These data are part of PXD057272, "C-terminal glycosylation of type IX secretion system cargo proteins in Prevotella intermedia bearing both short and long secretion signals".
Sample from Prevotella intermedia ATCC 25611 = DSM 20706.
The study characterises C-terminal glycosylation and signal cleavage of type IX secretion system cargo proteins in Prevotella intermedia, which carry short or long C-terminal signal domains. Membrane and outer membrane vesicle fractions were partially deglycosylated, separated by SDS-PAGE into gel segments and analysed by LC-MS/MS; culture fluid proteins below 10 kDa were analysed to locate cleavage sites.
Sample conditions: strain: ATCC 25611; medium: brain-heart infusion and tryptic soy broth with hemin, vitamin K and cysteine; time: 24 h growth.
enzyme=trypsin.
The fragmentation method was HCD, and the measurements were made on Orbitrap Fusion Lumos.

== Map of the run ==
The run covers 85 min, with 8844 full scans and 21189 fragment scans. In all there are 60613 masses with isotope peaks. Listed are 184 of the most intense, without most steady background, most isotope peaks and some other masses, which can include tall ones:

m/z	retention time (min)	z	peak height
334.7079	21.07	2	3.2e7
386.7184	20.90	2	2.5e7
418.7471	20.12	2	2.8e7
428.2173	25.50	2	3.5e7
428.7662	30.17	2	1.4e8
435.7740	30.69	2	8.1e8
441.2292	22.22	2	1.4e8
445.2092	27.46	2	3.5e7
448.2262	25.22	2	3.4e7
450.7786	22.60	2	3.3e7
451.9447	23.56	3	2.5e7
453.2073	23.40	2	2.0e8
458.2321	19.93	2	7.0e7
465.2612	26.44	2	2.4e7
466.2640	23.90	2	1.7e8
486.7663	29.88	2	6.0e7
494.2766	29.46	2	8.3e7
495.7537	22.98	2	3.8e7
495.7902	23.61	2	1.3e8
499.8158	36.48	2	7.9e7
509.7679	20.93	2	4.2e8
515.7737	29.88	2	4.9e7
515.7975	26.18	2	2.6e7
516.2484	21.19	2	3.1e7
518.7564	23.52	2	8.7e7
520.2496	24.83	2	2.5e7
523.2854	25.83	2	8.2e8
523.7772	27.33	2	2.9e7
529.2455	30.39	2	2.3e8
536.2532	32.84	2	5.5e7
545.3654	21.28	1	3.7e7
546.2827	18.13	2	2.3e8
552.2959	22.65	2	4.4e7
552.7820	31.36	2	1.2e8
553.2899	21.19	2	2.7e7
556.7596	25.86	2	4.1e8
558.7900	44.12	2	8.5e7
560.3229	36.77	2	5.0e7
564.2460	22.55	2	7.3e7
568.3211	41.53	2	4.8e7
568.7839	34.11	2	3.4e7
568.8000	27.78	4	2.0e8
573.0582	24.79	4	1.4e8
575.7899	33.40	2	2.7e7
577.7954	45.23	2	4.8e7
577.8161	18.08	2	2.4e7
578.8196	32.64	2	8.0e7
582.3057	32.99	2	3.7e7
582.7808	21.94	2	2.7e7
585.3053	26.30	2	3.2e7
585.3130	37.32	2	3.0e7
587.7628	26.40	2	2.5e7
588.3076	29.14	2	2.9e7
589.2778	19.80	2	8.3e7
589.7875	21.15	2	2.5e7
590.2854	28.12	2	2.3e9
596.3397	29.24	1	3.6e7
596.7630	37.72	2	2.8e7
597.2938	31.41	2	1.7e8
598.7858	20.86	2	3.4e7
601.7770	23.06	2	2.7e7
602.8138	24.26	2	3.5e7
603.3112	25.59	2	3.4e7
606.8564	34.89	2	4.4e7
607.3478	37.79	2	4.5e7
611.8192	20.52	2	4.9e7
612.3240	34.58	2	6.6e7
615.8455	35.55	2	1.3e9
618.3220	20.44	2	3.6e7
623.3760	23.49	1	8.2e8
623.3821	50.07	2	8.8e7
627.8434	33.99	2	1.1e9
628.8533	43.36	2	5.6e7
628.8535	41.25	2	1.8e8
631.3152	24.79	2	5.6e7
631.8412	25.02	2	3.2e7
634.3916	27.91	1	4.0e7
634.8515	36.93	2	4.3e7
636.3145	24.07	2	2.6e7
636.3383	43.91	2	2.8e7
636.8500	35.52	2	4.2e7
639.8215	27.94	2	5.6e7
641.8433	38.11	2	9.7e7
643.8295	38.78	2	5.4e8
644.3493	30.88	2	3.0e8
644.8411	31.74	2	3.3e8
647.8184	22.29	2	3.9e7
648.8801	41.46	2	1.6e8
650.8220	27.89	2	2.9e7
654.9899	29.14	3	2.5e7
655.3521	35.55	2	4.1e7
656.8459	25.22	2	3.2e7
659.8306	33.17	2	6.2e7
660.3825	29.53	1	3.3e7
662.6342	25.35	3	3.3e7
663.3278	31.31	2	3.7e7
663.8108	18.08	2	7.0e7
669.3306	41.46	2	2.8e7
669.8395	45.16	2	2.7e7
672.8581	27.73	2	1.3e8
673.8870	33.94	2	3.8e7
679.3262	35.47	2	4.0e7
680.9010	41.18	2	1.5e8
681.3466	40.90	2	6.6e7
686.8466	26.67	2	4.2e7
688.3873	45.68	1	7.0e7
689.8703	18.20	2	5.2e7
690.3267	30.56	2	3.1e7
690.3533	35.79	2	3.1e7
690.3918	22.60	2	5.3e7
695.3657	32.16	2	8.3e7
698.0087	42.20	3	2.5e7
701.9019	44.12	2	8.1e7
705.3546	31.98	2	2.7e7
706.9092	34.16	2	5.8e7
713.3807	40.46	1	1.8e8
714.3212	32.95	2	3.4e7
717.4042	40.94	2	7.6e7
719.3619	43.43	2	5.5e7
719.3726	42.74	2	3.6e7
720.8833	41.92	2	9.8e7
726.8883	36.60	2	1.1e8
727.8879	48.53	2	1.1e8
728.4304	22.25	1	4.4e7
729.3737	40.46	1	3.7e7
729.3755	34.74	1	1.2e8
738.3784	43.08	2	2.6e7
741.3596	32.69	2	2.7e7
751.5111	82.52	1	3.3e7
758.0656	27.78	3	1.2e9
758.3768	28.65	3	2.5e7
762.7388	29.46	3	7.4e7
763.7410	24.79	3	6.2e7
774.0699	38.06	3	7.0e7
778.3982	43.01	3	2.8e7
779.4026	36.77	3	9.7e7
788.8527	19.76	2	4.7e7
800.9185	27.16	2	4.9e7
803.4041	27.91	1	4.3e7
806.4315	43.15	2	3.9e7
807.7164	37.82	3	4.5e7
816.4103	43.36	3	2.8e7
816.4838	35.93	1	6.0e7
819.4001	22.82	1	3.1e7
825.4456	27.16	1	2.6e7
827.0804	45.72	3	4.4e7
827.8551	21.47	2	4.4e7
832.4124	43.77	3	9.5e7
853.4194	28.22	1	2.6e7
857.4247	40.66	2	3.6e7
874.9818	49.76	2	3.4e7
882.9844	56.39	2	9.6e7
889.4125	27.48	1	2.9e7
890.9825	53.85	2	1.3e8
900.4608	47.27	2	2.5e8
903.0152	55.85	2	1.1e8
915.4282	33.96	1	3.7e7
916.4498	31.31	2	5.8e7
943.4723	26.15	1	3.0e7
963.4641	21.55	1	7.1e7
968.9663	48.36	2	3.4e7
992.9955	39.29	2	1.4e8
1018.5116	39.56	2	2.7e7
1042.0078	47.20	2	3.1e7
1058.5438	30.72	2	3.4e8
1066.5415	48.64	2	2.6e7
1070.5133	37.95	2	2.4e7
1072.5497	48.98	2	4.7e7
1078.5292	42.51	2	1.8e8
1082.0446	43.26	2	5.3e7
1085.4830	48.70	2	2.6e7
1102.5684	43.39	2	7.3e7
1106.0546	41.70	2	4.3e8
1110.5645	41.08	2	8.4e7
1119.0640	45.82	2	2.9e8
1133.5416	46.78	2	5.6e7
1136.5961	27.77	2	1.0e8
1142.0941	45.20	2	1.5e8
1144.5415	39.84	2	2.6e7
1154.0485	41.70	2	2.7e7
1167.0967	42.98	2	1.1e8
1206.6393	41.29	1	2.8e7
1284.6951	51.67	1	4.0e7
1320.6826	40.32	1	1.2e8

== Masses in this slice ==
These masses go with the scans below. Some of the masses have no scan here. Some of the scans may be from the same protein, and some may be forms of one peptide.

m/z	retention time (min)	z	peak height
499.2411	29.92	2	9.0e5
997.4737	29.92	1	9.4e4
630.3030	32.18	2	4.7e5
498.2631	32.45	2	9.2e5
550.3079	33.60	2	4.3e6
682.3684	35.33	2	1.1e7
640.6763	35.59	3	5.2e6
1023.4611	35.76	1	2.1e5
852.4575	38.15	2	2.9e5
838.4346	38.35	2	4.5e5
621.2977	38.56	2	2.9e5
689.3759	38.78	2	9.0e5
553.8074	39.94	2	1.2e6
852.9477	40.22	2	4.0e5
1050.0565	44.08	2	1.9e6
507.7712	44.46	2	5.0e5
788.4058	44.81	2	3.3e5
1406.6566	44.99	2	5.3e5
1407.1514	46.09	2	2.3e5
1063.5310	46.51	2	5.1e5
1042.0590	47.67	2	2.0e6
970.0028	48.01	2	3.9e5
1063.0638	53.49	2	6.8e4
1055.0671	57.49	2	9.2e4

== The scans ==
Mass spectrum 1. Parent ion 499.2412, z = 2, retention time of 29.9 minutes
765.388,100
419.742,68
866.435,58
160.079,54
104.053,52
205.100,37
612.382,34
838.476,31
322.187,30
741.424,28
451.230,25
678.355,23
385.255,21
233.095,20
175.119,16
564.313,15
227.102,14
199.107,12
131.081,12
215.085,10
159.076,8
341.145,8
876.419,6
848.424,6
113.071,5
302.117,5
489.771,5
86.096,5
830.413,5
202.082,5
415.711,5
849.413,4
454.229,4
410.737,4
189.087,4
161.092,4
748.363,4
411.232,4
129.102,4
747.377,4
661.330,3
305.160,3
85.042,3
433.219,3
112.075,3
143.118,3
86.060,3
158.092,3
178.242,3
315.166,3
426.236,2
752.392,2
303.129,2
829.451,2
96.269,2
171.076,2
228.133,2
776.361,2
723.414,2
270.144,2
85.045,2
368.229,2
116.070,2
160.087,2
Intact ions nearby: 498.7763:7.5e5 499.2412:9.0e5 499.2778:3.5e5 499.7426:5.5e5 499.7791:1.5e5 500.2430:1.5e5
Explained peaks:
175.119  y1+
322.187  y2+
451.230  y3+
564.313  y4+
678.355  y5+
765.388  y6+
866.435  y7+
233.095  b2+
158.092  y1-NH3+
305.160  y2-NH3+
433.219  y3-H2O+
661.330  y5-NH3+
747.377  y6-H2O+
748.363  y6-NH3+
848.424  y7-H2O+
849.413  y7-NH3+
215.085  b2-H2O+
302.117  b3-H2O+
205.100  a2+
161.092  int TS-CO
171.076  int TS-H2O
189.087  int TS
202.082  int SN
228.133  int NI
303.129  int TSN
315.166  int SNI
86.096  immonium L/I
104.053  immonium M
Candidate: MTSNIEFR
ID confidence: confident, 99%
From: GTP cyclohydrolase 1 (folE, A0A246EUP5)
Likely interfering peptide: GTPENLPIR [z=2] - b2+ 159.076, y3+ 385.255, y5+ 612.382, y6+ 741.424, y7+ 838.476

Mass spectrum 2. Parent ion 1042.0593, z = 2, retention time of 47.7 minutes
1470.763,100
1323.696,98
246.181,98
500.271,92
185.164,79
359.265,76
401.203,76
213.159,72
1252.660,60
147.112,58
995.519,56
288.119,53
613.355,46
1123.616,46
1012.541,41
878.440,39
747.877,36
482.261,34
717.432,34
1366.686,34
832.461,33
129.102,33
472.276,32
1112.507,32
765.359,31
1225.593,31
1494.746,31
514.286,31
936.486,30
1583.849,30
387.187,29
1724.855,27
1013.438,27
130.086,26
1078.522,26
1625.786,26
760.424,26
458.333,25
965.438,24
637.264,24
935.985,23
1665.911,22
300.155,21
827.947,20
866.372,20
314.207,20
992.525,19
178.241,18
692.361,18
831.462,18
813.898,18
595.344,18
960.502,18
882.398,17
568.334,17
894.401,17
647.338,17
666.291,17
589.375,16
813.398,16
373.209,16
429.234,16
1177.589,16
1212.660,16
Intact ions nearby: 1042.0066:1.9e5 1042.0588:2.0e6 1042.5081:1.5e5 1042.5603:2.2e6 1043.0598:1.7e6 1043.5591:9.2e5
Explained peaks:
147.112  y1+
246.181  y2+
359.265  y3+
458.333  y4+
589.375  y5+
717.432  y6+
832.461  y7+
995.519  y8+
1123.616  y9+
1252.660  y10+
1323.696  y11+
1470.763  y12+
1583.849  y13+
827.947  y14++
935.985  y16++
992.525  y17++
213.159  b2+
314.207  b3+
429.234  b4+
500.271  b5+
613.355  b6+
760.424  b7+
831.462  b8+
960.502  b9+
1366.686  b12+
1494.746  b13+
747.877  b13++
1625.786  b14+
813.398  b14++
1724.855  b15+
129.102  y1-H2O+
130.086  y1-NH3+
482.261  b5-H2O+
595.344  b6-H2O+
185.164  a2+
472.276  a5+
288.119  int TDA
300.155  int DAL
401.203  int LTDA
813.898  b14++ iso1
936.486  y16++ iso1
Candidate: VLTDALFAEKYDQMVIVK
ID confidence: confident, 99%
From: GTP cyclohydrolase 1 (folE, A0A246EUP5)

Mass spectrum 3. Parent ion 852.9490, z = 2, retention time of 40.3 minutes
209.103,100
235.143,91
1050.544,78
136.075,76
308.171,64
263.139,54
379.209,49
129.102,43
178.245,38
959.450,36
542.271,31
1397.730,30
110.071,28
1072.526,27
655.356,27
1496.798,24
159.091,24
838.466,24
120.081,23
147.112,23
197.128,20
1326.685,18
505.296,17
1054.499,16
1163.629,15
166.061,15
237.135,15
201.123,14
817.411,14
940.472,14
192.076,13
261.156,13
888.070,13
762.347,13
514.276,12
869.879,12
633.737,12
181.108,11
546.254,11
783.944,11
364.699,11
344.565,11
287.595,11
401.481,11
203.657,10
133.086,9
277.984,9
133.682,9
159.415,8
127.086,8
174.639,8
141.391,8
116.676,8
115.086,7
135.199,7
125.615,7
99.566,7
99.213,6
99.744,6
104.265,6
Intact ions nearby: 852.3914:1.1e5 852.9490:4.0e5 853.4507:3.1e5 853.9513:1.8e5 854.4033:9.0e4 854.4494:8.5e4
Explained peaks:
147.112  y1+
505.296  y5+
838.466  y8+
1050.544  y10+
1163.629  y11+
1326.685  y12+
1397.730  y13+
1496.798  y14+
209.103  b2+
308.171  b3+
379.209  b4+
542.271  b5+
655.356  b6+
129.102  y1-H2O+
181.108  a2+
514.276  a5+
201.123  int LS
237.135  int HV
546.254  int PN[Deamidated]GYI
110.071  immonium H
136.075  immonium Y
Candidate: AHVAYIPN[Deamidated]GYITGLSK
ID confidence: confident, 98%
From: GTP cyclohydrolase 1 (folE, A0A246EUP5)

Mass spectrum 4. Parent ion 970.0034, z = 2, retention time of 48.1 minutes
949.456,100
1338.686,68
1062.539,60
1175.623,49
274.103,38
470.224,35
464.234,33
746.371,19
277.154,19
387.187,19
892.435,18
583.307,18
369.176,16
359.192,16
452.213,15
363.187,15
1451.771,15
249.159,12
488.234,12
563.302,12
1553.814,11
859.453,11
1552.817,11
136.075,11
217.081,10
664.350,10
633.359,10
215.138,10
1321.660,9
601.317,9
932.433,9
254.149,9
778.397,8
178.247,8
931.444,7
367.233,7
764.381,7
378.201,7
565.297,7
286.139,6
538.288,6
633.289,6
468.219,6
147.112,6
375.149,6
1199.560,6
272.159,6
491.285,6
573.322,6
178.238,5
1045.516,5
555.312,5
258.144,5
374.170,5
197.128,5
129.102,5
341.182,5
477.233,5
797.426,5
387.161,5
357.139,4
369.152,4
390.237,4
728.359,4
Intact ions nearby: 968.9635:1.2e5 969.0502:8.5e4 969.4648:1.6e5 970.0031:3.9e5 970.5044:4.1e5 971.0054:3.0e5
Explained peaks:
147.112  y1+
363.187  y3+
464.234  y4+
563.302  y5+
664.350  y6+
778.397  y7+
892.435  y8+
949.456  y9+
1062.539  y10+
1175.623  y11+
1338.686  y12+
1451.771  y13+
1552.817  y14+
217.081  b2+
274.103  b3+
387.187  b4+
488.234  b5+
601.317  b6+
764.381  b7+
129.102  y1-H2O+
258.144  y2-H2O+
931.444  y9-H2O+
932.433  y9-NH3+
1045.516  y10-NH3+
1321.660  y12-NH3+
369.176  b4-H2O+
470.224  b5-H2O+
583.307  b6-H2O+
746.371  b7-H2O+
859.453  b8-H2O+
359.192  a4+
573.322  a6+
197.128  int LT-H2O
215.138  int LT
249.159  int IY-CO
254.149  int GLT-H2O
272.159  int GLT
277.154  int IY
286.139  int DGL
378.201  int TIY
387.161  int GNNT
390.237  int IYL
491.285  int LTIY
136.075  immonium Y
1553.814  y14+ iso1
Candidate: TDGLTIYLIGNNTVTSEK
ID confidence: confident, 99%
From: 50S ribosomal protein L7/L12 (CTM53_02745, A0AAJ3RRX4)

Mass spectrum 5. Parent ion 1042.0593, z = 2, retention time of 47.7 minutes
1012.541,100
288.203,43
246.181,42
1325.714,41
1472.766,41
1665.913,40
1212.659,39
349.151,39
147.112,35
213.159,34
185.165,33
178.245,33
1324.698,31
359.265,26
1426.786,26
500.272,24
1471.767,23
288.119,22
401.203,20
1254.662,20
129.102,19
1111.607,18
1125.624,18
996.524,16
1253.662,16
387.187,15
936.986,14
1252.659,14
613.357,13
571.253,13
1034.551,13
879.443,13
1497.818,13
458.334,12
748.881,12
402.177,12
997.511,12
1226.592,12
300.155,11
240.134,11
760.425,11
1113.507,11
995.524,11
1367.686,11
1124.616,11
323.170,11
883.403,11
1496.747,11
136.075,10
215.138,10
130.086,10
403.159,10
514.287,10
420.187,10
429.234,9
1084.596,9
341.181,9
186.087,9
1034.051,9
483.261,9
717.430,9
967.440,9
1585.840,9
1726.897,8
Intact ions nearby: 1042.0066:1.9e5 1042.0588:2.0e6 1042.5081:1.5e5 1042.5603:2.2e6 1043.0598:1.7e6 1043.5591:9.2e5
Same precursor as scan 2 and at about the same time. The peaks in common include scan 2's b7+, y1+, y2+, y3+, y4+, y6+, y8+ and y10+.
Explained peaks:
147.112  y1+
246.181  y2+
359.265  y3+
458.334  y4+
717.430  y6+
995.524  y8+
1252.659  y10+
213.159  b2+
429.234  b4+
500.272  b5+
613.357  b6+
760.425  b7+
129.102  y1-H2O+
130.086  y1-NH3+
185.165  a2+
288.119  int TDA
300.155  int DAL
401.203  int LTDA
136.075  immonium Y
1253.662  y10+ iso1
1254.662  y10+ iso2
Candidate: VLTDALFAEKYDQMVIVK
ID confidence: confident, 99%
From: GTP cyclohydrolase 1 (folE, A0A246EUP5)
Likely interfering peptide: QGYAPAATITVPAEAAAVDLR [z=2] - b2+ 186.087, y2+ 288.203, b3+ 349.151, b4+ 420.187, y10+ 1012.541, y11+ 1111.607, y12+ 1212.659, y14+ 1426.786, y15+ 1497.818, y17+ 1665.913

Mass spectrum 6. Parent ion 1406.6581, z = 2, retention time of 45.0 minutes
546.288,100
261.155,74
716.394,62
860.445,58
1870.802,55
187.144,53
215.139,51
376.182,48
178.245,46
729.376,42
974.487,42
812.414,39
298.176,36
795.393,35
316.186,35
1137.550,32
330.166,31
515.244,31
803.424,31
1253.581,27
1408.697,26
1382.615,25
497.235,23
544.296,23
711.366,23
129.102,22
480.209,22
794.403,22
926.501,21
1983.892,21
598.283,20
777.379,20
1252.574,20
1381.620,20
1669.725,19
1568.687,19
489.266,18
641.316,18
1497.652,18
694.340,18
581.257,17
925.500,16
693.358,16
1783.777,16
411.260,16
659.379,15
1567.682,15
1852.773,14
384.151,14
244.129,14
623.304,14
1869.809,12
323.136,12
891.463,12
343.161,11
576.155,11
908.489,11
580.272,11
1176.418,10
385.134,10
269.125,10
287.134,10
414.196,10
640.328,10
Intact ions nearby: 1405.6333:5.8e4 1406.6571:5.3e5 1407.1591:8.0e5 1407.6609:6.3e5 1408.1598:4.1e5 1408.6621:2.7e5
Explained peaks:
261.155  y2+
376.182  y3+
489.266  y4+
546.288  y5+
716.394  y7+
803.424  y8+
860.445  y9+
974.487  y10+
1137.550  y11+
1252.574  y12+
1381.620  y13+
1567.682  y15+
1869.809  y18+
215.139  b2+
316.186  b3+
544.296  b5+
729.376  b7+
129.102  y1-H2O+
244.129  y2-NH3+
1852.773  y18-NH3+
298.176  b3-H2O+
411.260  b4-H2O+
640.328  b6-H2O+
641.316  b6-NH3+
711.366  b7-H2O+
812.414  b8-H2O+
925.500  b9-H2O+
187.144  a2+
269.125  int NAT-H2O
287.134  int NAT
330.166  int TLD
343.161  int LDN
414.196  int LDNA
1253.581  y12+ iso1
1382.615  y13+ iso1
1568.687  y15+ iso1
Candidate: TLTLDNATISNTADEDYNGSGIGIDNK
ID confidence: confident, 99%
From: 50S ribosomal protein L7/L12 (CTM53_02745, A0AAJ3RRX4)

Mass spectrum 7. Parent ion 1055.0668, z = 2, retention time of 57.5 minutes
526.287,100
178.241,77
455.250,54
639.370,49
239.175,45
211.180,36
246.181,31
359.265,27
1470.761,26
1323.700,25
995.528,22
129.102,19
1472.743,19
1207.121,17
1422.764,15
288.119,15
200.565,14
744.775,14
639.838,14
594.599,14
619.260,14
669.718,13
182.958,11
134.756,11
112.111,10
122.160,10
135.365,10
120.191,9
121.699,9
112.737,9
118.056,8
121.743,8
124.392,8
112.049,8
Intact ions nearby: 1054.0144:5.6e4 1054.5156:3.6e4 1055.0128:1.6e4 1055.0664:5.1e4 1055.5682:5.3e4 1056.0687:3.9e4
Explained peaks:
246.181  y2+
359.265  y3+
995.528  y8+
1323.700  y11+
1470.761  y12+
239.175  b2+
455.250  b4+
526.287  b5+
639.370  b6+
129.102  y1-H2O+
211.180  a2+
288.119  int TDA
Candidate: [Delta:H(2)C(2)]-VLTDALFAEKYDQMVIVK
ID confidence: possible, 40%
From: GTP cyclohydrolase 1 (folE, A0A246EUP5), if the peptide is right

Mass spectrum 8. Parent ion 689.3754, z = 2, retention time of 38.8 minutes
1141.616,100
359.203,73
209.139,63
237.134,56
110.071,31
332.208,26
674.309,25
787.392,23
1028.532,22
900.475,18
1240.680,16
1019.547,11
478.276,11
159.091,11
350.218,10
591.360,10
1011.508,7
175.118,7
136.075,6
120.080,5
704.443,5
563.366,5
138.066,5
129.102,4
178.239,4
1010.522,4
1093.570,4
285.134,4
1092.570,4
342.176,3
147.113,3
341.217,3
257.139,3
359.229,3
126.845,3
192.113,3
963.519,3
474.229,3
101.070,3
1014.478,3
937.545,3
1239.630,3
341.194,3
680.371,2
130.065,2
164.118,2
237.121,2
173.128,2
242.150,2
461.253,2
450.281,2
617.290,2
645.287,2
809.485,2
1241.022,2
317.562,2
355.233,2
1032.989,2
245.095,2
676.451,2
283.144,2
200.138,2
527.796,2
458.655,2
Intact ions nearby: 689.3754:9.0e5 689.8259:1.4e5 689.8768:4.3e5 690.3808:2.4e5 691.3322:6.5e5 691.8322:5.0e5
Explained peaks:
175.118  y1+
359.203  y3+
474.229  y4+
617.290  y5+
674.309  y6+
787.392  y7+
900.475  y8+
1028.532  y9+
1141.616  y10+
1240.680  y11+
237.134  b2+
350.218  b3+
478.276  b4+
591.360  b5+
704.443  b6+
1019.547  b9+
341.194  y3-H2O+
342.176  y3-NH3+
1010.522  y9-H2O+
1011.508  y9-NH3+
332.208  b3-H2O+
461.253  b4-NH3+
209.139  a2+
450.281  a4+
563.366  a5+
676.451  a6+
680.371  parent-H2O++
242.150  int LQ
341.217  int VLQ
355.233  int LQL
101.070  immonium Q
110.071  immonium H
Candidate: HVLQLLGE[Methyl]DPSR
ID confidence: probable, 90%
From: GTP cyclohydrolase 1 (folE, A0A246EUP5)

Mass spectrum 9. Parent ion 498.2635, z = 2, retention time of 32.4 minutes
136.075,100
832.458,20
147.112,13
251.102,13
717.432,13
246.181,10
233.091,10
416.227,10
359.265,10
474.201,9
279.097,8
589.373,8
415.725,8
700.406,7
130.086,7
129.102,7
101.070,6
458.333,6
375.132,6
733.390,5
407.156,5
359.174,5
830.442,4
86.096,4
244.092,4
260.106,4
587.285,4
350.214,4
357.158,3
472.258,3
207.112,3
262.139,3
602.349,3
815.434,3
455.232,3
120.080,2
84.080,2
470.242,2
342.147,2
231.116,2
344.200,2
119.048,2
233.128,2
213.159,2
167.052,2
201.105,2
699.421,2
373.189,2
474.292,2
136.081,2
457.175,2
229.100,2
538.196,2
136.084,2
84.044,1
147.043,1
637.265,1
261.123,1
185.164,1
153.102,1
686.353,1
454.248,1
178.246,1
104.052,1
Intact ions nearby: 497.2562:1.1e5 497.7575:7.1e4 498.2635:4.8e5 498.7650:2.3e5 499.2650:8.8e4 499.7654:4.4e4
Relative to scan 2, the neutral mass is about 1087.59 Da lighter. Shared peaks include that scan's y1+, y2+, y3+, y4+, y5+, y6+ and y7+. Shifted by that mass: that scan's b12+ to 279.097 (b2+ here), b13+ to 407.156 (b3+ here), b14+ to 538.196 (b4+ here), b15+ to 637.265 (b5+ here).
Explained peaks:
147.112  y1+
246.181  y2+
359.265  y3+
458.333  y4+
589.373  y5+
717.432  y6+
832.458  y7+
279.097  b2+
407.156  b3+
538.196  b4+
637.265  b5+
129.102  y1-H2O+
130.086  y1-NH3+
700.406  y6-NH3+
815.434  y7-NH3+
251.102  a2+
185.164  int VI-CO
213.159  int VI
231.116  int MV
244.092  int DQ
260.106  int QM
344.200  int MVI
359.174  int QMV
375.132  int DQM
472.258  int QMVI
474.201  int DQMV
84.044  immonium Q-NH3
84.080  immonium K-NH3
86.096  immonium L/I
101.070  immonium Q
104.052  immonium M
136.075  immonium Y
Candidate: YDQMVIVK
ID confidence: confident, 99%
From: GTP cyclohydrolase 1 (folE, A0A246EUP5)
Likely interfering peptide: YPMQLVDK [z=2] - b2+ 261.123, y2+ 262.139, y4+ 474.292, y5+ 602.349, y6+ 733.390, y7+ 830.442

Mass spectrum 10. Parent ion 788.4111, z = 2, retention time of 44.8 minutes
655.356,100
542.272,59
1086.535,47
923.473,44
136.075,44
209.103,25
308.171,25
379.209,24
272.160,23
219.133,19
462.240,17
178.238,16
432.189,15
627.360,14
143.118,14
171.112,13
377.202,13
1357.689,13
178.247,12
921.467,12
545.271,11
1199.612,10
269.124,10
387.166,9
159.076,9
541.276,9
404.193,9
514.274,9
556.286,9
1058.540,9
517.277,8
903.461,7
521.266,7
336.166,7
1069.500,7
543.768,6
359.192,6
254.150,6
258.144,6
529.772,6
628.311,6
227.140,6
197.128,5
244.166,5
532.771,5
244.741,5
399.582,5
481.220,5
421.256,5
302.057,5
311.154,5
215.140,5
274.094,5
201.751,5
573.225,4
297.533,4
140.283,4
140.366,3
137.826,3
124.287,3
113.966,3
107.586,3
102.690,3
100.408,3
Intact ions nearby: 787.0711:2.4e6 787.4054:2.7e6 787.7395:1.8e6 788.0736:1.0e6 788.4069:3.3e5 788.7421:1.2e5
Compared with scan 3, this peptide measures about 129.08 Da lighter. The peaks in common include scan 3's b2+, b3+, b4+, b5+ and b6+. Moved by the same mass: that scan's y10+ to 921.467 (y9+ here).
Explained peaks:
219.133  y2+
377.202  y4+
921.467  y9+
209.103  b2+
308.171  b3+
379.209  b4+
542.272  b5+
655.356  b6+
923.473  b9+
462.240  b9++
1086.535  b10+
543.768  b10++
1199.612  b11+
1357.689  b13+
258.144  y3-H2O+
359.192  y4-H2O+
903.461  y9-H2O+
1069.500  b10-NH3+
514.274  a5+
627.360  a6+
1058.540  a10+
143.118  int VA-CO
159.076  int TG
171.112  int VA
197.128  int IT-H2O
215.140  int IT
254.150  int ITG-H2O
269.124  int PNG
272.160  int ITG
432.189  int PNGY
545.271  int PNGYI
136.075  immonium Y
Candidate: AHVAYIPNGYITGLS
ID confidence: confident, 99%
From: GTP cyclohydrolase 1 (folE, A0A246EUP5)

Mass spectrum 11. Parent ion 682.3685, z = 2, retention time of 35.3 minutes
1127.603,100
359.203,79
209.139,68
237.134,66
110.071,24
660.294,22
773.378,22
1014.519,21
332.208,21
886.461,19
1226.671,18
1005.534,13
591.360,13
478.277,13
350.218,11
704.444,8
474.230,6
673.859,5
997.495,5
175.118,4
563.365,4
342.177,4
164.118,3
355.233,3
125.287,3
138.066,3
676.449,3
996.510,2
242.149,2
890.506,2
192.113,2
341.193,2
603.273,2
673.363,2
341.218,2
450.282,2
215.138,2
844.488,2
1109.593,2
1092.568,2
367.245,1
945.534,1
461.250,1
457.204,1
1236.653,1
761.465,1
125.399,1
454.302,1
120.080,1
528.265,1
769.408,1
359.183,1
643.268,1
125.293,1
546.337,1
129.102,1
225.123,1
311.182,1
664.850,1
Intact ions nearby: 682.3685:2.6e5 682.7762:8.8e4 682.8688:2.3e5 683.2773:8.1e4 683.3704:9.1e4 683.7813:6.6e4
Against scan 8, this peptide measures about 14.01 Da lighter. Shared peaks include scan 8's b2+, b3+, b4+, b5+, b6+, y1+, y3+ and y4+. Moved by the same mass: that scan's b9+ to 1005.534, y5+ to 603.273, y6+ to 660.294, y7+ to 773.378, y8+ to 886.461.
Explained peaks:
175.118  y1+
359.203  y3+
474.230  y4+
603.273  y5+
660.294  y6+
773.378  y7+
886.461  y8+
1014.519  y9+
1127.603  y10+
1226.671  y11+
237.134  b2+
350.218  b3+
478.277  b4+
591.360  b5+
704.444  b6+
761.465  b7+
890.506  b8+
1005.534  b9+
341.193  y3-H2O+
342.177  y3-NH3+
457.204  y4-NH3+
643.268  y6-NH3+
996.510  y9-H2O+
997.495  y9-NH3+
1109.593  y10-H2O+
332.208  b3-H2O+
461.250  b4-NH3+
209.139  a2+
450.282  a4+
563.365  a5+
676.449  a6+
673.363  parent-H2O++
673.859  parent-NH3++
242.149  int LQ
341.218  int VLQ
355.233  int LQL
454.302  int VLQL
110.071  immonium H
Candidate: HVLQLLGEDPSR
ID confidence: confident, 99%
From: GTP cyclohydrolase 1 (folE, A0A246EUP5)

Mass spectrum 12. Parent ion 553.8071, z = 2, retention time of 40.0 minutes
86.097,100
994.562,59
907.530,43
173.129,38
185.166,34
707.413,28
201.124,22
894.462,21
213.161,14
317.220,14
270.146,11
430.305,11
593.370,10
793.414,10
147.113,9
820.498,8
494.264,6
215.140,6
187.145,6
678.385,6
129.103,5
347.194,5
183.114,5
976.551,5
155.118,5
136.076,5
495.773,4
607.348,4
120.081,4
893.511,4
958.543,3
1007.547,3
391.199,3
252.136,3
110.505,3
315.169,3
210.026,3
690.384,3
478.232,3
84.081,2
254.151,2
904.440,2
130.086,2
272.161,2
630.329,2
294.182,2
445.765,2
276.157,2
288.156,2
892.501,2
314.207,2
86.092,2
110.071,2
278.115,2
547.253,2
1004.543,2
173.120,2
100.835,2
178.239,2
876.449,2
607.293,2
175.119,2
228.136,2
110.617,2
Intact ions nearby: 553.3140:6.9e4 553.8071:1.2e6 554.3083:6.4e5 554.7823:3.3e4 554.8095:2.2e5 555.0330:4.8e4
Against scan 2, the neutral mass is about 976.50 Da lighter. Recurring here: that scan's b2+, b3+ and y1+. Moved by the same mass: that scan's y10+ to 276.157 (y2+ here), y11+ to 347.194 (y3+ here), y12+ to 494.264 (y4+ here), y13+ to 607.348 (y5+ here).
Explained peaks:
147.113  y1+
276.157  y2+
347.194  y3+
494.264  y4+
607.348  y5+
678.385  y6+
793.414  y7+
894.462  y8+
1007.547  y9+
213.161  b2+
314.207  b3+
129.103  y1-H2O+
130.086  y1-NH3+
876.449  y8-H2O+
185.166  a2+
84.081  immonium K-NH3
86.097  immonium L/I
120.081  immonium F
Candidate: VLTDALFAEK
ID confidence: confident, 99%
From: GTP cyclohydrolase 1 (folE, A0A246EUP5)
Likely interfering peptide: ISSINYLGLK [z=2] - b2+ 201.124, b3+ 288.156, y3+ 317.220, y4+ 430.305, y5+ 593.370, y6+ 707.413, y7+ 820.498, y8+ 907.530, y9+ 994.562

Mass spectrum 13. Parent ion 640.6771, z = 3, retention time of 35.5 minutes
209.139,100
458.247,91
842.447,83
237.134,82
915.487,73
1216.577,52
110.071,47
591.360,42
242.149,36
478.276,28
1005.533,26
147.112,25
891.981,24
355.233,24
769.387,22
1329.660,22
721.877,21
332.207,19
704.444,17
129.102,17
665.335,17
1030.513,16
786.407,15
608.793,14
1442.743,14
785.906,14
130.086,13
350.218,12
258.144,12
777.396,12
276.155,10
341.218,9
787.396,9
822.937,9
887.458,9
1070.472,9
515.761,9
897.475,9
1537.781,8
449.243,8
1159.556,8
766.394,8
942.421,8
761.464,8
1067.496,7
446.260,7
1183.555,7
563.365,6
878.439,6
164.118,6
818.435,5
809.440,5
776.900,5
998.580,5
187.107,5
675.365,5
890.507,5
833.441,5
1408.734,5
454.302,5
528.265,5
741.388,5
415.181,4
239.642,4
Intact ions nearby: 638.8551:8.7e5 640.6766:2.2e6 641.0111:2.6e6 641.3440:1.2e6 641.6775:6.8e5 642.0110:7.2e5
Relative to scan 11, this peptide measures about 556.29 Da heavier. Recurring here: scan 11's b2+, b3+, b4+, b5+, b6+, b7+, b8+ and b9+. Shifted by that mass: scan 11's y3+ to 915.487 (y8+ here), y4+ to 1030.513 (y9+ here), y5+ to 1159.556 (y10+ here), y6+ to 1216.577 (y11+ here), y7+ to 1329.660 (y12+ here).
Explained peaks:
147.112  y1+
276.155  y2+
446.260  y4+
818.435  y7+
915.487  y8+
458.247  y8++
1030.513  y9+
515.761  y9++
1159.556  y10+
1216.577  y11+
608.793  y11++
1329.660  y12+
665.335  y12++
1442.743  y13+
721.877  y13++
785.906  y14++
842.447  y15++
891.981  y16++
237.134  b2+
350.218  b3+
478.276  b4+
239.642  b4++
591.360  b5+
704.444  b6+
761.464  b7+
890.507  b8+
1005.533  b9+
766.394  b14++
822.937  b15++
887.458  b16++
129.102  y1-H2O+
130.086  y1-NH3+
258.144  y2-H2O+
897.475  y8-H2O+
449.243  y8-H2O++
776.900  y14-H2O++
777.396  y14-NH3++
833.441  y15-H2O++
332.207  b3-H2O+
209.139  a2+
563.365  a5+
242.149  int LQ
341.218  int VLQ
355.233  int LQL
415.181  int LGED
454.302  int VLQL
110.071  immonium H
786.407  y14++ iso1
Candidate: HVLQLLGEDPSREGLEK
ID confidence: confident, 99%
From: GTP cyclohydrolase 1 (folE, A0A246EUP5)

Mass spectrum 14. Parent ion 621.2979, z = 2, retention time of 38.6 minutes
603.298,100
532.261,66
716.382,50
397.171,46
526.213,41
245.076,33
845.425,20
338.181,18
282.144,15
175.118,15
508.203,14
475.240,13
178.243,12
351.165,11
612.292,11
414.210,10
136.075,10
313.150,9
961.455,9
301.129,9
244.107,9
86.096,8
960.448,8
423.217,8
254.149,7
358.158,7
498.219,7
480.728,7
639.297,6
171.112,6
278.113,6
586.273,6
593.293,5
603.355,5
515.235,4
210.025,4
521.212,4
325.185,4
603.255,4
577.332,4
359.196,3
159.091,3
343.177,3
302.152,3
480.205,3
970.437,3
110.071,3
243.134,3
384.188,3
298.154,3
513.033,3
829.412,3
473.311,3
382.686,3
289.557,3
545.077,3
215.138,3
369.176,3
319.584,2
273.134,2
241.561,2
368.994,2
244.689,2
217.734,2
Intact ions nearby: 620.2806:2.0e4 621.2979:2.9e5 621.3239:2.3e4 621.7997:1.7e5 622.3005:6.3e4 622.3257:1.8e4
Explained peaks:
175.118  y1+
338.181  y2+
475.240  y3+
532.261  y4+
603.298  y5+
302.152  y5++
716.382  y6+
845.425  y7+
423.217  y7++
960.448  y8+
480.728  y8++
282.144  b3+
397.171  b4+
526.213  b5+
639.297  b6+
515.235  y4-NH3+
586.273  y5-NH3+
414.210  y7-H2O++
508.203  b5-H2O+
254.149  a3+
369.176  a4+
498.219  a5+
612.292  parent-H2O++
171.112  int GL
215.138  int EL-CO
243.134  int EL
245.076  int DE
273.134  int HY-CO
301.129  int HY
358.158  int LDE
86.096  immonium L/I
110.071  immonium H
136.075  immonium Y
961.455  y8+ iso1
Candidate: [Glu->pyro-Glu]-EGLDELAGHYR
ID confidence: likely, 75%
From: a variant or close relative of GTP cyclohydrolase 1 (folE, A0A246EUP5), if the peptide is right

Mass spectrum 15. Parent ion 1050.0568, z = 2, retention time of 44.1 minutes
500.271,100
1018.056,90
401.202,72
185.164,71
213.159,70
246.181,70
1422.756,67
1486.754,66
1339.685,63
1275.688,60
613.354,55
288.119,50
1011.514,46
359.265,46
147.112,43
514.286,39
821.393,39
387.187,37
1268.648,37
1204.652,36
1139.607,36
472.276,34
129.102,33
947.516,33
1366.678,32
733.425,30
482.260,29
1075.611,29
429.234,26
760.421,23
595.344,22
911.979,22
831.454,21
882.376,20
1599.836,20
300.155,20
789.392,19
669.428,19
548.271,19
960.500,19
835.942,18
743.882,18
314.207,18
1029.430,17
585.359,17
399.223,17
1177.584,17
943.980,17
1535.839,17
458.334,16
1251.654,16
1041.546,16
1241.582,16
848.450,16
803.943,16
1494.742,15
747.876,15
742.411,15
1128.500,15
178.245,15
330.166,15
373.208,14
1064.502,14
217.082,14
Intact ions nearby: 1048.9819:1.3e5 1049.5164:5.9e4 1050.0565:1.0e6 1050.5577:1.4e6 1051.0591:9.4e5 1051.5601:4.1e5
Compared with scan 2, this peptide measures about 16.00 Da heavier. Recurring here: scan 2's b9+, b12+, b13+, b13++, y1+, y2+, y3+ and y4+. Moved by the same mass, divided by the ion's charge: that scan's b14++ to 821.393, y6+ to 733.425, y7+ to 848.450, y8+ to 1011.514, y9+ to 1139.607.
Explained peaks:
147.112  y1+
246.181  y2+
359.265  y3+
458.334  y4+
733.425  y6+
848.450  y7+
1011.514  y8+
1139.607  y9+
1268.648  y10+
1339.685  y11+
1486.754  y12+
743.882  y12++
1599.836  y13+
835.942  y14++
943.980  y16++
213.159  b2+
314.207  b3+
429.234  b4+
500.271  b5+
613.354  b6+
760.421  b7+
831.454  b8+
960.500  b9+
1251.654  b11+
1366.678  b12+
1494.742  b13+
747.876  b13++
821.393  b14++
129.102  y1-H2O+
669.428  y6-CH4SO+
947.516  y8-CH4SO+
1075.611  y9-CH4SO+
1204.652  y10-CH4SO+
1275.688  y11-CH4SO+
1422.756  y12-CH4SO+
1535.839  y13-CH4SO+
803.943  y14-CH4SO++
911.979  y16-CH4SO++
482.260  b5-H2O+
595.344  b6-H2O+
742.411  b7-H2O+
185.164  a2+
472.276  a5+
585.359  a6+
1018.056  parent-CH4SO++
1041.546  parent-NH3++
217.082  int TD
288.119  int TDA
300.155  int DAL
330.166  int LTD
401.202  int LTDA
Candidate: VLTDALFAEKYDQM[Oxidation]VIVK
ID confidence: confident, 99%
From: GTP cyclohydrolase 1 (folE, A0A246EUP5)

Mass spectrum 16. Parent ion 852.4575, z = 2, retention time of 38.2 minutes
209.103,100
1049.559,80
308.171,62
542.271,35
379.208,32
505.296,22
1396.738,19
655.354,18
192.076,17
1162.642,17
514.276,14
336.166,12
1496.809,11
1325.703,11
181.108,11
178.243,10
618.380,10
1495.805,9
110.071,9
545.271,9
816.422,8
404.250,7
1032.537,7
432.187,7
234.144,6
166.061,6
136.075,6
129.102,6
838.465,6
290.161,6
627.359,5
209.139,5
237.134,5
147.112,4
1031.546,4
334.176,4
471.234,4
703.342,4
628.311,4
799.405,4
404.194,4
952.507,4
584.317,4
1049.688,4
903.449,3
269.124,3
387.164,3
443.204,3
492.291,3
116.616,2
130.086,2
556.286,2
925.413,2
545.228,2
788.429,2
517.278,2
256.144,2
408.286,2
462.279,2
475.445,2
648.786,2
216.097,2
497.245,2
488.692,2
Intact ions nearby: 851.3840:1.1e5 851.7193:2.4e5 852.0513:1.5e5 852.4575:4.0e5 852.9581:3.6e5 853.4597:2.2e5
Against scan 3, this peptide measures about 0.98 Da lighter. Shared peaks include scan 3's b2+, b3+, b4+, b5+, b6+, y1+, y5+ and y8+. Moved by the same mass: that scan's y10+ to 1049.559, y11+ to 1162.642, y12+ to 1325.703, y13+ to 1396.738, y14+ to 1495.805.
Explained peaks:
147.112  y1+
234.144  y2+
404.250  y4+
505.296  y5+
618.380  y6+
838.465  y8+
952.507  y9+
1049.559  y10+
1162.642  y11+
1325.703  y12+
1396.738  y13+
1495.805  y14+
209.103  b2+
308.171  b3+
379.208  b4+
542.271  b5+
655.354  b6+
129.102  y1-H2O+
130.086  y1-NH3+
1031.546  y10-H2O+
1032.537  y10-NH3+
290.161  b3-H2O+
181.108  a2+
514.276  a5+
627.359  a6+
209.139  int HV-CO
237.134  int HV
269.124  int PNG
334.176  int VAY
432.187  int PNGY
471.234  int HVAY
545.271  int PNGYI
110.071  immonium H
136.075  immonium Y
1496.809  y14+ iso1
Candidate: AHVAYIPNGYITGLSK
ID confidence: confident, 99%
From: GTP cyclohydrolase 1 (folE, A0A246EUP5)

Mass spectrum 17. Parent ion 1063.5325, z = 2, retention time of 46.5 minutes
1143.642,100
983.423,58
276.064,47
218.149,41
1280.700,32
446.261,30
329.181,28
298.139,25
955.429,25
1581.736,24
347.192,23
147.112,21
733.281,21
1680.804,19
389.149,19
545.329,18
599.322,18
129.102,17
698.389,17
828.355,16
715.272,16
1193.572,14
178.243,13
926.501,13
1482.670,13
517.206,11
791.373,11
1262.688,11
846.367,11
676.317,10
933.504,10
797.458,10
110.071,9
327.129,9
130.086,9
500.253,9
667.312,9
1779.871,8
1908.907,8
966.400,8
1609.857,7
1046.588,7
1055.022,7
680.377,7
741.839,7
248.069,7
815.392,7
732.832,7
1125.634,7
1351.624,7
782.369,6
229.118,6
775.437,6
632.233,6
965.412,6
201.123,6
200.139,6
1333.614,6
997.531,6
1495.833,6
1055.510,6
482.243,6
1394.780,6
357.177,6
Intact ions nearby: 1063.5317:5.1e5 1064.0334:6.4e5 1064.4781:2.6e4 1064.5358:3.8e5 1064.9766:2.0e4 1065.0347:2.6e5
Explained peaks:
147.112  y1+
218.149  y2+
347.192  y3+
446.261  y4+
545.329  y5+
775.437  y7+
933.504  y9+
1046.588  y10+
1143.642  y11+
1280.700  y12+
1609.857  y15+
276.064  b2+
389.149  b3+
517.206  b4+
632.233  b5+
733.281  b6+
846.367  b7+
983.423  b8+
1351.624  b12+
676.317  b12++
1482.670  b13+
741.839  b13++
1581.736  b14+
791.373  b14++
1680.804  b15+
1779.871  b16+
1908.907  b17+
129.102  y1-H2O+
130.086  y1-NH3+
200.139  y2-H2O+
201.123  y2-NH3+
329.181  y3-H2O+
1125.634  y11-H2O+
1262.688  y12-H2O+
715.272  b6-H2O+
828.355  b7-H2O+
965.412  b8-H2O+
966.400  b8-NH3+
1333.614  b12-H2O+
667.312  b12-H2O++
732.832  b13-H2O++
782.369  b14-H2O++
248.069  a2+
955.429  a8+
1055.022  parent-NH3++
229.118  int VE
357.177  int IQD
500.253  int PLGTM
599.322  int PLGTMV
110.071  immonium H
Candidate: DC[Carbamidomethyl]IQDTLHPLGTMVVVEAK
ID confidence: confident, 99%
From: GTP cyclohydrolase 1 (folE, A0A246EUP5)

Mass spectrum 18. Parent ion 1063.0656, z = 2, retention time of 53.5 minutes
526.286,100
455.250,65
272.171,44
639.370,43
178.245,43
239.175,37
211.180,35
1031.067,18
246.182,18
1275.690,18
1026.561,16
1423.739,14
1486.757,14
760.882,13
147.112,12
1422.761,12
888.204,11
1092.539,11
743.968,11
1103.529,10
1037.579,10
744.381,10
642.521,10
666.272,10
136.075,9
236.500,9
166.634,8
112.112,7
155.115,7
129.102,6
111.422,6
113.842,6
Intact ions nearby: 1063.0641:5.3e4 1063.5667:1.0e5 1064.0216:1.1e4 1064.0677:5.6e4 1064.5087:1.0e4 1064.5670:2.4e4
Explained peaks:
147.112  y1+
246.182  y2+
1486.757  y12+
239.175  b2+
455.250  b4+
526.286  b5+
639.370  b6+
760.882  b13++
129.102  y1-H2O+
1275.690  y11-CH4SO+
1422.761  y12-CH4SO+
211.180  a2+
1031.067  parent-CH4SO++
136.075  immonium Y
Candidate: [Delta:H(2)C(2)]-VLTDALFAEKYDQM[Oxidation]VIVK
ID confidence: possible, 40%
From: GTP cyclohydrolase 1 (folE, A0A246EUP5), if the peptide is right

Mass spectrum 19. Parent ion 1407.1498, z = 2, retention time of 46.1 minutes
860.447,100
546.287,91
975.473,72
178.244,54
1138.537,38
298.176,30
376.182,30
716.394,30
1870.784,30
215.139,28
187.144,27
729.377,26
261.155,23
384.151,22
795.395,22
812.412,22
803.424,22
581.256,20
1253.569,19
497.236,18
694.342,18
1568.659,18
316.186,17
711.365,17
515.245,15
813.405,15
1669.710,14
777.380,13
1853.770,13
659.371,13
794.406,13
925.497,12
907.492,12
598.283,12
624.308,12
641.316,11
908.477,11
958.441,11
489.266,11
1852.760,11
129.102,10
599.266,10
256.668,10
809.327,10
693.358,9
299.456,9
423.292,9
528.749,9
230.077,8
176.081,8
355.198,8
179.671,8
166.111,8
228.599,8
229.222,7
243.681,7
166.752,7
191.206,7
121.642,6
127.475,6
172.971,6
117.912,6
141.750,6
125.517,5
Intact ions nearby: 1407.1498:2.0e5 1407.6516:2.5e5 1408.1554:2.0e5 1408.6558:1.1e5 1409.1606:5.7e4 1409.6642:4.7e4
Relative to scan 6, the neutral mass is about 0.98 Da heavier. Shared peaks include scan 6's b7+, y2+, y3+, y4+, y5+, y7+, y8+ and y9+. Moved by the same mass: scan 6's y10+ to 975.473, y11+ to 1138.537, y12+ to 1253.569, y15+ to 1568.659, y18+ to 1870.784.
Explained peaks:
261.155  y2+
376.182  y3+
489.266  y4+
546.287  y5+
659.371  y6+
716.394  y7+
803.424  y8+
860.447  y9+
975.473  y10+
1138.537  y11+
1253.569  y12+
1568.659  y15+
1669.710  y16+
1870.784  y18+
215.139  b2+
316.186  b3+
729.377  b7+
129.102  y1-H2O+
958.441  y10-NH3+
1853.770  y18-NH3+
298.176  b3-H2O+
641.316  b6-NH3+
711.365  b7-H2O+
812.412  b8-H2O+
813.405  b8-NH3+
925.497  b9-H2O+
187.144  a2+
230.077  int DN
Candidate: TLTLDNATISNTADEDYN[Deamidated]GSGIGIDNK
ID confidence: confident, 99%
From: 50S ribosomal protein L7/L12 (CTM53_02745, A0AAJ3RRX4)

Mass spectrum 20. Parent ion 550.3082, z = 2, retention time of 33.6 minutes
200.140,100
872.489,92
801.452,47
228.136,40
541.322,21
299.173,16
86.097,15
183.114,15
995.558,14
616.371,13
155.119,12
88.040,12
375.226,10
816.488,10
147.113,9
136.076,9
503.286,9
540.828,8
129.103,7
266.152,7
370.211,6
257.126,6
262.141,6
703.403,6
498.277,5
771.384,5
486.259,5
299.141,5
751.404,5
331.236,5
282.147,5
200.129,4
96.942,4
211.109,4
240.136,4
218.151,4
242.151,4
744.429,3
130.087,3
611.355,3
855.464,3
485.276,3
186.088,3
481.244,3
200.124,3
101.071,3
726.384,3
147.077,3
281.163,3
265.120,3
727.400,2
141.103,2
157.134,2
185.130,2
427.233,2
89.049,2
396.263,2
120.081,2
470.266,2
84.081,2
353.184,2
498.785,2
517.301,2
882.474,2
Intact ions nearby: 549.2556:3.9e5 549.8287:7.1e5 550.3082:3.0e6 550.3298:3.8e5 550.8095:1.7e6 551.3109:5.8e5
Explained peaks:
147.113  y1+
262.141  y2+
375.226  y3+
503.286  y4+
616.371  y5+
744.429  y6+
801.452  y7+
872.489  y8+
228.136  b2+
299.173  b3+
129.103  y1-H2O+
130.087  y1-NH3+
485.276  y4-H2O+
486.259  y4-NH3+
727.400  y6-NH3+
855.464  y8-NH3+
211.109  b2-NH3+
281.163  b3-H2O+
282.147  b3-NH3+
200.140  a2+
157.134  int LA-CO
185.130  int LA
186.088  int GQ
242.151  int QL
257.126  int AGQ
370.211  int QLQ
427.233  int GQLQ
470.266  int LQLD
84.081  immonium K-NH3
86.097  immonium L/I
88.040  immonium D
101.071  immonium Q
Candidate: NLAGQLQLDK
ID confidence: confident, 99%
From: DUF4468 domain-containing protein (PIOMA14_I_1059, A0A0S3UJ95)

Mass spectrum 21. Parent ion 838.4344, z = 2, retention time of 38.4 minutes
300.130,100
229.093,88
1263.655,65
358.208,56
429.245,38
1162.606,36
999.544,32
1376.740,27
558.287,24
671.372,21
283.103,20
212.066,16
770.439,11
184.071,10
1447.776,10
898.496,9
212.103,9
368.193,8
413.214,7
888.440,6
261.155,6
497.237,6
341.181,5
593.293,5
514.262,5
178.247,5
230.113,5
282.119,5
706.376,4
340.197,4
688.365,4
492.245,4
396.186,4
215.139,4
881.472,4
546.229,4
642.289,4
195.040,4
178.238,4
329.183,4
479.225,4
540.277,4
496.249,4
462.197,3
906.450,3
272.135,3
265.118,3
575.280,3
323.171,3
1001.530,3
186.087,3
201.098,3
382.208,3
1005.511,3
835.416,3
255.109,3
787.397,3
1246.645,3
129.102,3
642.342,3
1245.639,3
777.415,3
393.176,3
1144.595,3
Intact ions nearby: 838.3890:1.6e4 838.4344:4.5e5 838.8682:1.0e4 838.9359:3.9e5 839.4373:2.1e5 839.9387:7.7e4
Explained peaks:
261.155  y2+
358.208  y3+
429.245  y4+
558.287  y5+
671.372  y6+
770.439  y7+
898.496  y8+
999.544  y9+
1162.606  y10+
1263.655  y11+
1376.740  y12+
1447.776  y13+
229.093  b2+
300.130  b3+
413.214  b4+
514.262  b5+
129.102  y1-H2O+
340.197  y3-H2O+
341.181  y3-NH3+
540.277  y5-H2O+
881.472  y8-NH3+
1144.595  y10-H2O+
1245.639  y11-H2O+
212.066  b2-NH3+
282.119  b3-H2O+
283.103  b3-NH3+
396.186  b4-NH3+
496.249  b5-H2O+
497.237  b5-NH3+
201.098  a2+
272.135  a3+
186.087  int NA
212.103  int PN
215.139  int LT
230.113  int TQ
265.118  int TY
329.183  int TQV
393.176  int YTQ
492.245  int YTQV
1246.645  y11-H2O+ iso1
Candidate: NNALTYTQVIEAPNK
ID confidence: confident, 99%
From: DUF4468 domain-containing protein (PIOMA14_I_1059, A0A0S3UJ95)

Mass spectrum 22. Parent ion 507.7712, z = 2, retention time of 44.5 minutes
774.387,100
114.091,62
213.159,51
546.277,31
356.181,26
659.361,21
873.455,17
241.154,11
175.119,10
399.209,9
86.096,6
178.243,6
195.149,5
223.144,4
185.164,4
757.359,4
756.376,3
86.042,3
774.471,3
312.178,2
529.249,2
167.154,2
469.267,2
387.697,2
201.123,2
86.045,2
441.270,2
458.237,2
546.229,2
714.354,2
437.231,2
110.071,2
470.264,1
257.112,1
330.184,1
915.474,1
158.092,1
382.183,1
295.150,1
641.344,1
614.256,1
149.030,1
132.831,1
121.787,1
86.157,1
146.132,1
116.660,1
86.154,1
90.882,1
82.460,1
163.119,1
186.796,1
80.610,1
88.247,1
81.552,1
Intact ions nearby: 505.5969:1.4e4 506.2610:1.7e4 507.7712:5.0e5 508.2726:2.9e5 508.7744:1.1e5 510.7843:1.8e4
Explained peaks:
175.119  y1+
312.178  y2+
399.209  y3+
546.277  y4+
659.361  y5+
330.184  y5++
774.387  y6+
387.697  y6++
873.455  y7+
437.231  y7++
241.154  b2+
356.181  b3+
469.267  b4+
158.092  y1-NH3+
295.150  y2-NH3+
382.183  y3-NH3+
529.249  y4-NH3+
641.344  y5-H2O+
756.376  y6-H2O+
757.359  y6-NH3+
223.144  b2-H2O+
114.091  a1+
213.159  a2+
441.270  a4+
86.096  immonium L/I
110.071  immonium H
Candidate: [Acetyl]-VVDIFSHR
ID confidence: probable, 85%
From: GTP cyclohydrolase 1 (folE, A0A246EUP5)

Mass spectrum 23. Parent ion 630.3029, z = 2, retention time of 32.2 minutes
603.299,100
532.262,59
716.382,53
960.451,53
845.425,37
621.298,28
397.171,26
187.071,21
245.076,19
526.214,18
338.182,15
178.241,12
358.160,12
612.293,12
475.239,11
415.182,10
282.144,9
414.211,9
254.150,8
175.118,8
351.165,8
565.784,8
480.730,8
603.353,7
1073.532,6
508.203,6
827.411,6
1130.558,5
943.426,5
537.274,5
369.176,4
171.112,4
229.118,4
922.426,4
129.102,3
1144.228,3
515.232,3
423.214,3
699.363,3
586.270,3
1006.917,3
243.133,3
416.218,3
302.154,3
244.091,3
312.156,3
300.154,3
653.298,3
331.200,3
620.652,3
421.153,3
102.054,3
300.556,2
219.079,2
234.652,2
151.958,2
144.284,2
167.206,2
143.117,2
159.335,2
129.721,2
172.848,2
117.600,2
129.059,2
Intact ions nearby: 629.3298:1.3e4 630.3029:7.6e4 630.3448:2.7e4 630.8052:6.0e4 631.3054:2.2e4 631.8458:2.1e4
Explained peaks:
175.118  y1+
338.182  y2+
475.239  y3+
532.262  y4+
603.299  y5+
302.154  y5++
716.382  y6+
845.425  y7+
423.214  y7++
960.451  y8+
480.730  y8++
1073.532  y9+
537.274  y9++
1130.558  y10+
565.784  y10++
187.071  b2+
300.154  b3+
415.182  b4+
922.426  b9+
515.232  y4-NH3+
586.270  y5-NH3+
699.363  y6-NH3+
827.411  y7-H2O+
414.211  y7-H2O++
943.426  y8-NH3+
282.144  b3-H2O+
397.171  b4-H2O+
526.214  b5-H2O+
102.054  a1+
621.298  parent-H2O++
143.117  int GL-CO
171.112  int GL
229.118  int LD
243.133  int EL
245.076  int DE
358.160  int LDE
Candidate: EGLDELAGHYR
ID confidence: confident, 99%
From: a variant or close relative of GTP cyclohydrolase 1 (folE, A0A246EUP5)

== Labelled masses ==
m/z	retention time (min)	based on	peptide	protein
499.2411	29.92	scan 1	MTSNIEFR	folE
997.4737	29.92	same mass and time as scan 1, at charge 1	MTSNIEFR	folE
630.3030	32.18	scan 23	EGLDELAGHYR	a variant or close relative of folE
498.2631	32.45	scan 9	YDQMVIVK	folE
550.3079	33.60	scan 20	NLAGQLQLDK	DUF4468 domain-containing protein (A0A0S3UJ95)
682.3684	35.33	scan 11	HVLQLLGEDPSR	folE
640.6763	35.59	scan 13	HVLQLLGEDPSREGLEK	folE
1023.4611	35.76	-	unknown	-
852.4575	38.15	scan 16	AHVAYIPNGYITGLSK	folE
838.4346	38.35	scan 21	NNALTYTQVIEAPNK	DUF4468 domain-containing protein (A0A0S3UJ95)
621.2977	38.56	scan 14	[Glu->pyro-Glu]-EGLDELAGHYR (uncertain)	a variant or close relative of folE, if the peptide is right
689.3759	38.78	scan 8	HVLQLLGE[Methyl]DPSR	folE
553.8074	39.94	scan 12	VLTDALFAEK	folE
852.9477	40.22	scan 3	AHVAYIPN[Deamidated]GYITGLSK	folE
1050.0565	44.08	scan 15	VLTDALFAEKYDQM[Oxidation]VIVK	folE
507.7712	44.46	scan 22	[Acetyl]-VVDIFSHR	folE
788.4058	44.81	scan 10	AHVAYIPNGYITGLS	folE
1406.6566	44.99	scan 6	TLTLDNATISNTADEDYNGSGIGIDNK	50S ribosomal protein L7/L12 (A0AAJ3RRX4)
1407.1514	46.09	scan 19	TLTLDNATISNTADEDYN[Deamidated]GSGIGIDNK	50S ribosomal protein L7/L12 (A0AAJ3RRX4)
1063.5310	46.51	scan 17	DC[Carbamidomethyl]IQDTLHPLGTMVVVEAK	folE
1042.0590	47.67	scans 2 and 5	VLTDALFAEKYDQMVIVK	folE
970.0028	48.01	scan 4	TDGLTIYLIGNNTVTSEK	50S ribosomal protein L7/L12 (A0AAJ3RRX4)
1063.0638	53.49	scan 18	[Delta:H(2)C(2)]-VLTDALFAEKYDQM[Oxidation]VIVK (only a guess)	folE, if the peptide is right
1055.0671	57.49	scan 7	[Delta:H(2)C(2)]-VLTDALFAEKYDQMVIVK (only a guess)	folE, if the peptide is right

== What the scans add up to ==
- Scans 1, 2, 3, 5, 8, 9, 10, 11, 12, 13, 15, 16, 17, 22 and 23: 11 peptides of GTP cyclohydrolase 1 (folE, A0A246EUP5) or of its close relatives. Scans 7, 14 and 18 may belong here too.
- Scans 4, 6 and 19: 2 peptides of 50S ribosomal protein L7/L12 (CTM53_02745, A0AAJ3RRX4). These scans cover residues 62-106 of its 295 residues.
- Scans 20 and 21: 2 peptides of DUF4468 domain-containing protein (PIOMA14_I_1059, A0A0S3UJ95). These scans cover residues 68-92 of its 249 residues.